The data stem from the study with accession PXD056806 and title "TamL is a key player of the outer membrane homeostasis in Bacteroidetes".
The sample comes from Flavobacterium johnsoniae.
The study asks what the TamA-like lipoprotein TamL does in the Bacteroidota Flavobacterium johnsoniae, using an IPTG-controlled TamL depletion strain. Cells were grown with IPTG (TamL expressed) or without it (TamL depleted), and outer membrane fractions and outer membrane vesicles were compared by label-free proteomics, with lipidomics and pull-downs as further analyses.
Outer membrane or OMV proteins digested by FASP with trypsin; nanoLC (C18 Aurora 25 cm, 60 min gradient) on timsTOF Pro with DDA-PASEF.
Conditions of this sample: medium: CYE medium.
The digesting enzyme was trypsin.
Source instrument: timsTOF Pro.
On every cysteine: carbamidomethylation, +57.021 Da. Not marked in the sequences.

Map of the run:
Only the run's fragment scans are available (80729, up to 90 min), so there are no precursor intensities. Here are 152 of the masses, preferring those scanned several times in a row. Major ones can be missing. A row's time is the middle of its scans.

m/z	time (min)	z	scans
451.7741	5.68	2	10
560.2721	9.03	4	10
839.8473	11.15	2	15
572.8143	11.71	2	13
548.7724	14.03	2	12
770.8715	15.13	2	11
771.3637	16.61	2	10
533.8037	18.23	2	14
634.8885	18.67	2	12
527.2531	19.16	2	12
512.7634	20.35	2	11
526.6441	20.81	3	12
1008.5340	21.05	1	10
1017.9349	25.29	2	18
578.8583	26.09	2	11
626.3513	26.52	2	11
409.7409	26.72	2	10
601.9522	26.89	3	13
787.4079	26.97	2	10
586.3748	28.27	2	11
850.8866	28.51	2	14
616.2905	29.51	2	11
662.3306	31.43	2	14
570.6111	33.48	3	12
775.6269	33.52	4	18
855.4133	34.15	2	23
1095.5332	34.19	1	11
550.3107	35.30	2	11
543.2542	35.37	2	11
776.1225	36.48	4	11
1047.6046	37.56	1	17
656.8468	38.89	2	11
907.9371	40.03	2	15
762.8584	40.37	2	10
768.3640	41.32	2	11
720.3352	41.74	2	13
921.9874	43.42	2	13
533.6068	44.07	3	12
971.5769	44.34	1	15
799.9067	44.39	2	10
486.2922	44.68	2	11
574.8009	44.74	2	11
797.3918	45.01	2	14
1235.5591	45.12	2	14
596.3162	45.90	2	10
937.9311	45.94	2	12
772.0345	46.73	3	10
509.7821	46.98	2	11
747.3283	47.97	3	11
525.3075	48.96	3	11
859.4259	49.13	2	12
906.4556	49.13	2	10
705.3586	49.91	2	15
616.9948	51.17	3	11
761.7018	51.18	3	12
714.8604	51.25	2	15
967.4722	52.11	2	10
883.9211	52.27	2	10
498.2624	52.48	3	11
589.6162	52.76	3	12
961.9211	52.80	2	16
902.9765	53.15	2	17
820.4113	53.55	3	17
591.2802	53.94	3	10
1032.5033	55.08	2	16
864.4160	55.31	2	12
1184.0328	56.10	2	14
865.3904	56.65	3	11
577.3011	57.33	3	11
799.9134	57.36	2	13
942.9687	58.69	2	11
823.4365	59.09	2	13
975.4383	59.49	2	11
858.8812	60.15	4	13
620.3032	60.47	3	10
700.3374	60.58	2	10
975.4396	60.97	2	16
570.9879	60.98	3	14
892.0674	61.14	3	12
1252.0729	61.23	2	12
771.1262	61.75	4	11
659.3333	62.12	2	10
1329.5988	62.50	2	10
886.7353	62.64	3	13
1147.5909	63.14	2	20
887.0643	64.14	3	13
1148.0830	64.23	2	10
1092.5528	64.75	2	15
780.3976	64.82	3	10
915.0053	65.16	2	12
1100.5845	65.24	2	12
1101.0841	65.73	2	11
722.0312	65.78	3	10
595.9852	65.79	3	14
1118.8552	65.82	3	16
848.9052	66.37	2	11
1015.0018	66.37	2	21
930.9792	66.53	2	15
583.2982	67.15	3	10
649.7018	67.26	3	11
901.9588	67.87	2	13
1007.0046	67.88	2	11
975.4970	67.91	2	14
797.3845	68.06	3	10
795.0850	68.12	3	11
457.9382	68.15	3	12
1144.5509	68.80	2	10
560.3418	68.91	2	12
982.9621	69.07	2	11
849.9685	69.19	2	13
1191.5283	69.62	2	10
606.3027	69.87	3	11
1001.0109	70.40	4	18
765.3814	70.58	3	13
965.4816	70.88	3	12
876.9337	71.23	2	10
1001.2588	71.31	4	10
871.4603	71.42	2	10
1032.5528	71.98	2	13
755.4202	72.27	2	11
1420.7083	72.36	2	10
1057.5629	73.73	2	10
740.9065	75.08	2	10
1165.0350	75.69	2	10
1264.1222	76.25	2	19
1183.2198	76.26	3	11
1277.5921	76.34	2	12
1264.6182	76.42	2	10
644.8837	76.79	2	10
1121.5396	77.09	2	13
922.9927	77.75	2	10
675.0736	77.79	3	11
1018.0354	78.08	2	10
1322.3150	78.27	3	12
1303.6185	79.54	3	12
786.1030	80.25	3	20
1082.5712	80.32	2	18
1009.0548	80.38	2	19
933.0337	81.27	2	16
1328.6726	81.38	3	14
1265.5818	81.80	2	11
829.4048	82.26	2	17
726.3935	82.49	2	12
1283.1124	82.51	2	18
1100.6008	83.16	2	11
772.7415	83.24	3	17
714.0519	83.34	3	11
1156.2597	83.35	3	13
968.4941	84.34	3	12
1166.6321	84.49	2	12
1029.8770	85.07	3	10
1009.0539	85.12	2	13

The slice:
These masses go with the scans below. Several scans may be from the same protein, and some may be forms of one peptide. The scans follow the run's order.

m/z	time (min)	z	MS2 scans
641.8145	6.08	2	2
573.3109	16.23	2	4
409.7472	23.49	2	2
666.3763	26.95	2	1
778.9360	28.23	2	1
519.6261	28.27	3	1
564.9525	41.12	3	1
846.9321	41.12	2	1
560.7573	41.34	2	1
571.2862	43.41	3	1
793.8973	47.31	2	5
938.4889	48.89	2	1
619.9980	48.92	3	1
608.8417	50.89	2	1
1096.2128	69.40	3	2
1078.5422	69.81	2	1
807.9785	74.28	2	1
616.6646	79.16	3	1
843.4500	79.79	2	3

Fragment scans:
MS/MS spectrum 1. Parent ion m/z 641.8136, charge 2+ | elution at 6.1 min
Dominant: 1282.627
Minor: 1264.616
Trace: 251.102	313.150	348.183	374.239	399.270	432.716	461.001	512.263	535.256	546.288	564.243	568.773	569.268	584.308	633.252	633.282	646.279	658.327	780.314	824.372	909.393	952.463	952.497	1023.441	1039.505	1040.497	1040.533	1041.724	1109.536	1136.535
Annotation: 374.24 [y(3) +NIK], 546.29 [y(5) +GD], 824.37 [y(7) +DY], 952.46 [y(8) +K], 1039.51 [y(9) +S], 584.31 [y(10)++ +K], 909.39 [b(8)], 1023.44 [b(9) +N], 1136.54 [b(10) +I], 568.77 [b(10)++], 313.15 [b(3)-H2O], 1282.63 [parent]
Leading candidate: DKSKDYGDNIK (secure, 99%)
Source protein: Gas vesicle protein (Fjoh_2313, A5FHH2)

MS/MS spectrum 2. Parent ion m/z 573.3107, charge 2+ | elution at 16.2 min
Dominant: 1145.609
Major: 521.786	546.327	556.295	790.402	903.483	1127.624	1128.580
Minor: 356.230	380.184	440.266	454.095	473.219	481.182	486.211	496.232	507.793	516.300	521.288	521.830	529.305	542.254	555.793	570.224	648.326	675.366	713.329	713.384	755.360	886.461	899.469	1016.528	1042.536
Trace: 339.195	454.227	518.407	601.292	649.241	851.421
Annotation: 546.33 [y(5)], 675.37 [y(6) +E], 790.40 [y(7) +D], 903.48 [y(8) +L], 516.30 [y(9)++ +K], 356.23 [b(3) +NKL], 713.38 [b(6) +DEL], 529.31 [y(5)-NH3], 886.46 [y(8)-NH3], 454.23 [b(4)-NH3]
Leading candidate: NKLDELNATK (secure, 99%)
Source protein: histidine kinase (SAMN05444388_101500, A0A1M5GP24)

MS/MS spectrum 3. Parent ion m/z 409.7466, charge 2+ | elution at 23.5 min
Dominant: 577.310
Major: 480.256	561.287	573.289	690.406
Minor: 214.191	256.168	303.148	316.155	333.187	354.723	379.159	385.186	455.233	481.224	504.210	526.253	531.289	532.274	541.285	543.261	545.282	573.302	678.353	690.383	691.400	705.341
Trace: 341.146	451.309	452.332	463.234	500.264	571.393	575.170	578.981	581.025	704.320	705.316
Annotation: 333.19 [y(3) +GTR], 480.26 [y(4) +F], 577.31 [y(5) +P], 690.38 [y(6) +L], 463.23 [y(4)-NH3], 214.19 [a(2)]
Leading candidate: KLPFGTR (probable, 95%)
Source protein: Probable endolytic peptidoglycan transglycosylase RlpA (rlpA, A0A1M6P305)

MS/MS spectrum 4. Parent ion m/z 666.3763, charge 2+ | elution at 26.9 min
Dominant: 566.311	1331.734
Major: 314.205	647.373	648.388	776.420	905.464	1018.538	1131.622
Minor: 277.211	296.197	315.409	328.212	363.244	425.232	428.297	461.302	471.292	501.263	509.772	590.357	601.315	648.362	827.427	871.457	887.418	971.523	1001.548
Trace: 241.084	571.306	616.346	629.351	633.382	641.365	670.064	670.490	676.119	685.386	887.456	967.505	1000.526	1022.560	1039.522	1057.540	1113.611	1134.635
Annotation: 461.30 [y(4)], 590.36 [y(5) +E], 647.37 [y(6) +G], 776.42 [y(7) +E], 905.46 [y(8) +E], 1018.54 [y(9) +I], 509.77 [y(9)++], 1131.62 [y(10) +L], 566.31 [y(10)++], 314.21 [b(3) +TVL], 685.39 [b(6) +IEE], 871.46 [b(8) +GE], 1057.54 [b(10) +VS], 629.35 [y(6)-H2O], 887.46 [y(8)-H2O], 1000.53 [y(9)-H2O], 501.26 [y(9)-NH3++], 1113.61 [y(10)-H2O], 296.20 [b(3)-H2O], 1039.52 [b(10)-H2O], 1331.73 [parent]
Leading candidate: TVLIEEGEVSKK (secure, 99%)
Source protein: Cyclic nucleotide-binding protein (BKM63_18095, A0A1J7C509)

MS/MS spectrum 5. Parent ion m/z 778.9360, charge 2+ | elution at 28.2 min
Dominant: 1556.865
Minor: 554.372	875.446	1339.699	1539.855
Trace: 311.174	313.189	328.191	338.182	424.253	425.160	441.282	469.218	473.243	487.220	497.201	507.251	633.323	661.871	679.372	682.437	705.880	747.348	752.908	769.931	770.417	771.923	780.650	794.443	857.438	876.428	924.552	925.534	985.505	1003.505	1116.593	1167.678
Annotation: 633.32 [y(5)], 875.45 [y(7) +EI], 1003.51 [y(8) +Q], 1116.59 [y(9) +L], 679.37 [y(11)++ +QI], 441.28 [b(4)], 554.37 [b(5) +L], 682.44 [b(6) +Q], 924.55 [b(8) +EI], 1167.68 [b(10) +KD], 705.88 [b(12)++ +NE], 487.22 [y(4)-H2O], 857.44 [y(7)-H2O], 985.51 [y(8)-H2O], 311.17 [b(3)-NH3], 424.25 [b(4)-NH3], 794.44 [b(7)-NH3], 769.93 [parent-H2O++], 770.42 [parent-NH3++], 1556.87 [parent], 313.19 [int. AQI]
Leading candidate: KAQILQEIKDNEK (secure, 99%)
Source protein: Septal ring factor EnvC, activator of murein hydrolases AmiA and AmiB (SAMN05444388_101879, A0A1M5HIX9)

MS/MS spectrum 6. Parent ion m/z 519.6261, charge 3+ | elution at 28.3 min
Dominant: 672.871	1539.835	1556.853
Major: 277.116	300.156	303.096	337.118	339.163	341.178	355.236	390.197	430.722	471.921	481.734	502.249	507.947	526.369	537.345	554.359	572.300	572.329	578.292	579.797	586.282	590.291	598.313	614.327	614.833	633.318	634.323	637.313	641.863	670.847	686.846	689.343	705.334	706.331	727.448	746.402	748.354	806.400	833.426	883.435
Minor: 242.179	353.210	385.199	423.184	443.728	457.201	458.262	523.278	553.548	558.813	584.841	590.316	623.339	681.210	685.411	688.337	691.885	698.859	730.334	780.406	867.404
Annotation: 390.20 [y(3) +NEK], 633.32 [y(5) +KD], 746.40 [y(6) +I], 554.36 [b(5)], 526.37 [a(5)], 1556.85 [parent]
Leading candidate: KAQILQEIKDNEK (probable, 90%)
Source protein: Septal ring factor EnvC, activator of murein hydrolases AmiA and AmiB (SAMN05444388_101879, A0A1M5HIX9)

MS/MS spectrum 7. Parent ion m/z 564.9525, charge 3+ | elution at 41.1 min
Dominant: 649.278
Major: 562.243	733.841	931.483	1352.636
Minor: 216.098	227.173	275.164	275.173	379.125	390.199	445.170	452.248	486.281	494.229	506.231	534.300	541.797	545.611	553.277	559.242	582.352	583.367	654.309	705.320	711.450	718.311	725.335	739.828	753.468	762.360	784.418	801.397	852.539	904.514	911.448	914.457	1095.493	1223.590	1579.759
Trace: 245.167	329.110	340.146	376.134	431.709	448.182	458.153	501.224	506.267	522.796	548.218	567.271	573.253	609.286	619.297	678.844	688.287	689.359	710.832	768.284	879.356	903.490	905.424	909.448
Annotation: 275.17 [y(3) +GAK], 390.20 [y(4) +D], 562.24 [y(6) +GD], 649.28 [y(7) +S], 762.36 [y(8) +L], 909.45 [y(9) +F], 1095.49 [y(11) +GE], 1223.59 [y(12) +K], 1352.64 [y(13) +E], 733.84 [y(14)++ +N], 1579.76 [y(15) +L], 227.17 [b(2) +LL], 784.42 [b(7)], 931.48 [b(8) +F], 522.80 [b(9)++ +L], 725.34 [y(14)-NH3++], 452.25 [b(4)-H2O], 914.46 [b(8)-NH3], 903.49 [a(8)]
Leading candidate: LLNEKGEFLSGDDGAK (secure, 99%)
Source protein: Phosphomannomutase (Fjoh_4504, A5FBA9)

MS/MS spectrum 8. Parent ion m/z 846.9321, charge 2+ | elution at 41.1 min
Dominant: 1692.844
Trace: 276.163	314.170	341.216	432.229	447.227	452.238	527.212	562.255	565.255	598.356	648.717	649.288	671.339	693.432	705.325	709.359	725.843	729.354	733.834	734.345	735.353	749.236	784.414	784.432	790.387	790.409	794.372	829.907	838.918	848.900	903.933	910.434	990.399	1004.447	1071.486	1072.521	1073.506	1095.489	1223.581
Same neutral mass as scan 7, in a different charge state and at about the same time. The peaks in common include that scan's b(7), y(6), y(7), y(11), y(12) and y(14)++.
Annotation: 562.26 [y(6)], 649.29 [y(7) +S], 1095.49 [y(11)], 1223.58 [y(12) +K], 733.83 [y(14)++ +NE], 790.39 [y(15)++ +L], 341.22 [b(3) +LLN], 598.36 [b(5) +EK], 784.41 [b(7) +GE], 729.35 [b(14)-H2O++], 1692.84 [parent]
Leading candidate: LLNEKGEFLSGDDGAK (probable, 90%)
Source protein: Phosphomannomutase (Fjoh_4504, A5FBA9)

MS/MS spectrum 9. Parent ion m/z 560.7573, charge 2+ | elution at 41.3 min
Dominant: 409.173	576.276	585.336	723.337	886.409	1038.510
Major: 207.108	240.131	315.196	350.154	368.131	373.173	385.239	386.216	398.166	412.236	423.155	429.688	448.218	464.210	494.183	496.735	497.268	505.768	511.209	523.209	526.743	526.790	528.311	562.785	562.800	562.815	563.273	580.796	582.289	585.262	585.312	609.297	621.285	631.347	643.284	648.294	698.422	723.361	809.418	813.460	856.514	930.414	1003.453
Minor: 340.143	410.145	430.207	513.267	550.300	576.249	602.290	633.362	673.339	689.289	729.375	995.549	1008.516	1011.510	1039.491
Annotation: 448.22 [y(4)], 576.28 [y(5) +Q], 723.34 [y(6) +F], 886.41 [y(7) +Y], 398.17 [b(3) +SFY], 430.21 [y(4)-H2O]
Leading candidate: SFYFQDSAR (secure, 99%)
Source protein: succinate dehydrogenase (Fjoh_3325, A5FEM1)

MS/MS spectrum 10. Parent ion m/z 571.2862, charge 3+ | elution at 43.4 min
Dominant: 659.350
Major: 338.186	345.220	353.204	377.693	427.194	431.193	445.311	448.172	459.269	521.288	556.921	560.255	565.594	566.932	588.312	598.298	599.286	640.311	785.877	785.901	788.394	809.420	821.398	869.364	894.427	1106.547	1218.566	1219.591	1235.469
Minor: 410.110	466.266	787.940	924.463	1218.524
Annotation: 345.22 [y(3) +AVR], 459.27 [y(4) +N], 588.31 [y(5) +E], 659.35 [y(6) +A], 788.39 [y(7) +E], 1218.57 [y(11)], 809.42 [b(8)], 924.46 [b(9) +D], 1106.55 [b(11)-H2O], 431.19 [int. PAFD]
Leading candidate: AAITHPAFDEAENAVR (probable, 90%)
Source protein: succinate dehydrogenase (Fjoh_3325, A5FEM1)

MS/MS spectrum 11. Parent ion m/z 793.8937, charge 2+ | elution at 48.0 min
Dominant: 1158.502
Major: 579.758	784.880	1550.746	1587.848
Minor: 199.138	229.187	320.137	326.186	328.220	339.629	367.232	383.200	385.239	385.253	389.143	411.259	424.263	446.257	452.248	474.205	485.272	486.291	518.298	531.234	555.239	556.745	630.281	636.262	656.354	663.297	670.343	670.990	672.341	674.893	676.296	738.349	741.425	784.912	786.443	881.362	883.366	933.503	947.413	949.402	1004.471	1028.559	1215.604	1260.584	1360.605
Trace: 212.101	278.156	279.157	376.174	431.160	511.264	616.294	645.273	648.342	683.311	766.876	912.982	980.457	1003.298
Annotation: 278.16 [y(2) +MK], 636.26 [y(5) +NED], 947.41 [y(8) +PDV], 474.21 [y(8)++], 531.23 [y(9)++ +N], 1158.50 [y(10) +P], 579.76 [y(10)++], 630.28 [y(11)++ +T], 1360.61 [y(12) +T], 328.22 [b(3) +LLT], 411.26 [b(4)-H2O], 933.50 [b(9)-H2O], 784.88 [parent-H2O++], 212.10 [int. PN], 555.24 [int. PDVNE]
Leading candidate: LLTTPNPDVNEDMK (secure, 99%)
Source protein: Biotin synthase (bioB, A5FLT1)

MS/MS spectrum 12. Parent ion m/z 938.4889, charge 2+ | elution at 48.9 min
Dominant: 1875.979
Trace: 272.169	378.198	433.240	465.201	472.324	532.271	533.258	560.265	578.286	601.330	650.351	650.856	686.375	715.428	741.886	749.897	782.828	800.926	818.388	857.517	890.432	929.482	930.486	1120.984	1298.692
Annotation: 472.32 [y(4)], 857.52 [y(8)], 601.33 [y(11)++ +SQE], 1298.69 [y(12) +P], 749.90 [y(14)++ +EA], 378.20 [b(3) +IYT], 578.29 [b(5) +EA], 890.43 [b(8) +PSQ], 560.27 [b(5)-H2O], 929.48 [parent-H2O++], 1875.98 [parent]
Leading candidate: IYTEAPSQEAADKLALR (probable, 90%)
Source protein: Phosphomannomutase (Fjoh_4504, A5FBA9)

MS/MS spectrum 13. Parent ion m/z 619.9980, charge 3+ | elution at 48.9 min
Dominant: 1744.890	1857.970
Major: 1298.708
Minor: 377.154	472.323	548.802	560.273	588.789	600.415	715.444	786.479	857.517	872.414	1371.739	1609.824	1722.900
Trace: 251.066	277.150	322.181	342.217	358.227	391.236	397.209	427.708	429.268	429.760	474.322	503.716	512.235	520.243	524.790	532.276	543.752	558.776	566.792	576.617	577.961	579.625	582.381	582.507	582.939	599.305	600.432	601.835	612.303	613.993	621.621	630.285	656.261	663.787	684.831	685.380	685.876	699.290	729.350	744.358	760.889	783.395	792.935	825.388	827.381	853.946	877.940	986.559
Relative to scan 12, this peptide measures about 17.99 Da lighter. Shared peaks include scan 12's y(4), y(8) and y(12).
Annotation: 472.32 [y(4)], 600.42 [y(5) +K], 715.44 [y(6) +D], 358.23 [y(6)++], 786.48 [y(7) +A], 857.52 [y(8) +A], 429.27 [y(8)++], 986.56 [y(9) +E], 1298.71 [y(12) +PSQ], 685.38 [y(13)++ +A], 1744.89 [y(16) +YT(-h2o)E], 277.15 [b(2) +IY], 560.27 [b(5) +T(-h2o)EA], 744.36 [b(7) +PS], 872.41 [b(8) +Q], 342.22 [y(3)-NH3], 548.80 [y(10)-H2O++], 684.83 [b(13)-H2O++], 532.28 [a(5)], 613.99 [parent-H2O+++], 1857.97 [parent], 685.88 [y(13)++ iso1]
Leading candidate: IYT(-h2o)EAPSQEAADKLALR (favoured, 65%) / IYTE(-h2o)APSQEAADKLALR (outside chance, 25%)
Source protein: Phosphomannomutase (Fjoh_4504, A5FBA9)

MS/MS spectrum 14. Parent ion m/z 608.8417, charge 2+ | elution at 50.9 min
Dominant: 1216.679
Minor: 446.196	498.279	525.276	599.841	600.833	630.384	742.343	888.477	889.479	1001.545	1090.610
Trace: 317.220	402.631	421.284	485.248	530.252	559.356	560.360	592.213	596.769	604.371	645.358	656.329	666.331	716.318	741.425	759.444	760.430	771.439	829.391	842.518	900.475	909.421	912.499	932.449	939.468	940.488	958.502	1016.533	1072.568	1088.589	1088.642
Annotation: 317.22 [y(3) +GIK], 559.36 [y(5) +IE], 630.38 [y(6) +A], 759.44 [y(7) +E], 888.48 [y(8) +E], 1001.55 [y(9) +L], 1088.59 [y(10) +S], 771.44 [b(7)], 900.48 [b(8) +E], 741.43 [y(7)-H2O], 939.47 [b(9)-H2O], 599.84 [parent-H2O++], 1216.68 [parent]
Leading candidate: KSLEEAIEGIK (secure, 99%)
Source protein: succinate dehydrogenase (Fjoh_3325, A5FEM1)

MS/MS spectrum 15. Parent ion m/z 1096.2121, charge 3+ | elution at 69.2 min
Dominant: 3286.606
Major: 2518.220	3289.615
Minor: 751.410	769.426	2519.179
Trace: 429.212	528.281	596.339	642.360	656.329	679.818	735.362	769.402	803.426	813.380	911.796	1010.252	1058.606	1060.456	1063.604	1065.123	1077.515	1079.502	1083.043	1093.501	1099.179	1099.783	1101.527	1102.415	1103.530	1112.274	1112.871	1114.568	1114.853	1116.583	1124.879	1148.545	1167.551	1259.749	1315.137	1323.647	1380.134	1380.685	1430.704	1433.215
Annotation: none
Leading candidate: unidentified

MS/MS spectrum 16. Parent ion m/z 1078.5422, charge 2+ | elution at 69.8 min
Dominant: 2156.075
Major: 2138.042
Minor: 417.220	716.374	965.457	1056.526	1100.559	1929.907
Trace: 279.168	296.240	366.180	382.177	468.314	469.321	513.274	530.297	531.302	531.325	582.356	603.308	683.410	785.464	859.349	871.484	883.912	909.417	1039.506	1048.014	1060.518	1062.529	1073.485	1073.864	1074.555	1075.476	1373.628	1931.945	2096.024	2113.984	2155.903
Annotation: 417.22 [y(3) +QNR], 530.30 [y(4) +L], 716.37 [y(5) +W], 1056.53 [y(8) +PEN], 1929.91 [y(16)], 965.46 [y(16)++], 468.31 [b(4)], 582.36 [b(5) +N], 683.41 [b(6) +T], 1100.56 [b(10)], 513.27 [y(4)-NH3], 1039.51 [y(8)-NH3], 2156.08 [parent]
Leading candidate: LILQNTTNSDPENWLQNR (probable, 90%)
Source protein: Septal ring factor EnvC, activator of murein hydrolases AmiA and AmiB (SAMN05444388_101879, A0A1M5HIX9)

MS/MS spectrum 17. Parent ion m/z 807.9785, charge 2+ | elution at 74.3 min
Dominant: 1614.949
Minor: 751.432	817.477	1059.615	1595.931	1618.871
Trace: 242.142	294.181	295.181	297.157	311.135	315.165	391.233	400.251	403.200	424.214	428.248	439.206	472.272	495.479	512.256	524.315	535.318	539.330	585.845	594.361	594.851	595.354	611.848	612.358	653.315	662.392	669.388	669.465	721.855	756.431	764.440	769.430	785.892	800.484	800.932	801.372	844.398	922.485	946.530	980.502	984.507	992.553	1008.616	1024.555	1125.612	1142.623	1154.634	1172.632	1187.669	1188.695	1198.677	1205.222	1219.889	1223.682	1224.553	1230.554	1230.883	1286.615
Annotation: 294.18 [y(2) +FK], 817.48 [y(7)], 946.53 [y(8) +E], 1059.62 [y(9) +I], 594.36 [y(10)++ +K], 751.43 [y(13)++ +SNI], 315.17 [b(3) +ISN], 428.25 [b(4) +I], 1008.62 [b(9)], 611.85 [b(11)++ +VD], 585.85 [y(10)-NH3++], 297.16 [b(3)-H2O], 391.23 [b(7)-NH3++], 400.25 [a(4)], 1614.95 [parent]
Leading candidate: ISNIKIEPIVDVFK (secure, 99%)
Source protein: Chain length determinant protein (Fjoh_1029, A5FL56)

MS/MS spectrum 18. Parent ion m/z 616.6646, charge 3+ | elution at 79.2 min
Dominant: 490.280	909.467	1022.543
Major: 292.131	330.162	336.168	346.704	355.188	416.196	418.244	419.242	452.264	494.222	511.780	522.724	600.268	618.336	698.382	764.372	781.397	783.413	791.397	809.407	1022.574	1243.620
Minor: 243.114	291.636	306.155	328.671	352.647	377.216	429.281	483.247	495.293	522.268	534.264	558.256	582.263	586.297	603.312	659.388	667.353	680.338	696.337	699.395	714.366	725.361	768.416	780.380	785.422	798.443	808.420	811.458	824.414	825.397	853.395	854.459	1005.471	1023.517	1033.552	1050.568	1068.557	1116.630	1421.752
Annotation: 306.16 [y(2) +MR], 419.24 [y(3) +L], 490.28 [y(4) +A], 618.34 [y(5) +Q], 781.40 [y(6) +Y], 909.47 [y(8) +GA], 1022.54 [y(9) +L], 511.78 [y(9)++], 600.27 [b(6)], 764.37 [y(6)-NH3], 582.26 [b(6)-H2O], 696.34 [b(7)-NH3], 808.42 [b(8)-H2O], 809.41 [b(8)-NH3], 1050.57 [b(11)-NH3]
Leading candidate: GQTGQQLLLGAYQALMR (secure, 99%)
Source protein: succinate dehydrogenase (Fjoh_3325, A5FEM1)

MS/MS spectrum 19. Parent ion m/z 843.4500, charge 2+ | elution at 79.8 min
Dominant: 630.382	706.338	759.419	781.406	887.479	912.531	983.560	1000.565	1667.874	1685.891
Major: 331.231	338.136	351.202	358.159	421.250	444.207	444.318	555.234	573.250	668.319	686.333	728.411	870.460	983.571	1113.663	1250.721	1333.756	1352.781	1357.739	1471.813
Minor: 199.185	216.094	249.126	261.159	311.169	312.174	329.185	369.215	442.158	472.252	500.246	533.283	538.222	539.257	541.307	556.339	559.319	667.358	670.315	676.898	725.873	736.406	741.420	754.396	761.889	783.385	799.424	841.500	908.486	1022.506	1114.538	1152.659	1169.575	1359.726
Annotation: 331.23 [y(3) +LAK], 444.32 [y(4) +L], 630.38 [y(6) +GE], 759.42 [y(7) +E], 887.48 [y(8) +Q], 1000.57 [y(9) +L], 1113.66 [y(10) +L], 1357.74 [y(12) +DE], 329.19 [b(3) +NTI], 444.21 [b(4) +D], 573.25 [b(5) +E], 686.33 [b(6) +L], 799.42 [b(7) +L], 556.34 [y(5)-NH3], 741.42 [y(7)-H2O], 870.46 [y(8)-NH3], 311.17 [b(3)-H2O], 555.23 [b(5)-H2O], 668.32 [b(6)-H2O], 781.41 [b(7)-H2O], 1685.89 [parent], 358.16 [int. IDE]
Leading candidate: NTIDELLQEGELLAK (secure, 99%)
Source protein: histidine kinase (SAMN05444388_101500, A0A1M5GP24)

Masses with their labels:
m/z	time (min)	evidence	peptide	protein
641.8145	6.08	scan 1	DKSKDYGDNIK	Gas vesicle protein (A5FHH2)
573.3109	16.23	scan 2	NKLDELNATK	histidine kinase (A0A1M5GP24)
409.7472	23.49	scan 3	KLPFGTR	rlpA
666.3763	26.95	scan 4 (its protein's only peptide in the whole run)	TVLIEEGEVSKK	Cyclic nucleotide-binding protein (A0A1J7C509) (rests on one peptide)
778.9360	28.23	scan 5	KAQILQEIKDNEK	Septal ring factor EnvC, activator of murein hydrolases AmiA and AmiB (A0A1M5HIX9)
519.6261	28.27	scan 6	KAQILQEIKDNEK	Septal ring factor EnvC, activator of murein hydrolases AmiA and AmiB (A0A1M5HIX9)
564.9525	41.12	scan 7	LLNEKGEFLSGDDGAK	Phosphomannomutase (A5FBA9)
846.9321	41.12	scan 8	LLNEKGEFLSGDDGAK	Phosphomannomutase (A5FBA9)
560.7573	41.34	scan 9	SFYFQDSAR	succinate dehydrogenase (A5FEM1)
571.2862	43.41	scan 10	AAITHPAFDEAENAVR	succinate dehydrogenase (A5FEM1)
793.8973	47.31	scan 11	LLTTPNPDVNEDMK	bioB
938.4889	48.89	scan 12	IYTEAPSQEAADKLALR	Phosphomannomutase (A5FBA9)
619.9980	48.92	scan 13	IYT(-h2o)EAPSQEAADKLALR (site uncertain)	Phosphomannomutase (A5FBA9)
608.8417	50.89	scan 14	KSLEEAIEGIK	succinate dehydrogenase (A5FEM1)
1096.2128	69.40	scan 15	not assigned	-
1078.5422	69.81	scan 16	LILQNTTNSDPENWLQNR	Septal ring factor EnvC, activator of murein hydrolases AmiA and AmiB (A0A1M5HIX9)
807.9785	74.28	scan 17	ISNIKIEPIVDVFK	Chain length determinant protein (A5FL56)
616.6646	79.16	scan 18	GQTGQQLLLGAYQALMR	succinate dehydrogenase (A5FEM1)
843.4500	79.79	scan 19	NTIDELLQEGELLAK	histidine kinase (A0A1M5GP24)

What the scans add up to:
- Scans 2 and 19: 2 peptides of histidine kinase (SAMN05444388_101500, A0A1M5GP24). These scans cover residues 342-351 and 515-529 of its 576 residues.
- Scans 5, 6 and 16: 2 peptides of Septal ring factor EnvC, activator of murein hydrolases AmiA and AmiB (SAMN05444388_101879, A0A1M5HIX9). These scans cover residues 31-43 and 400-417 of its 417 residues.
- Scans 7, 8, 12 and 13: 2 peptides of Phosphomannomutase (Fjoh_4504, A5FBA9). These scans cover residues 117-132 and 435-451 of its 462 residues.
- Scans 9, 10, 14 and 18: 4 peptides of succinate dehydrogenase (Fjoh_3325, A5FEM1). These scans cover residues 60-68, 159-175, 468-483 and 520-530 of its 636 residues.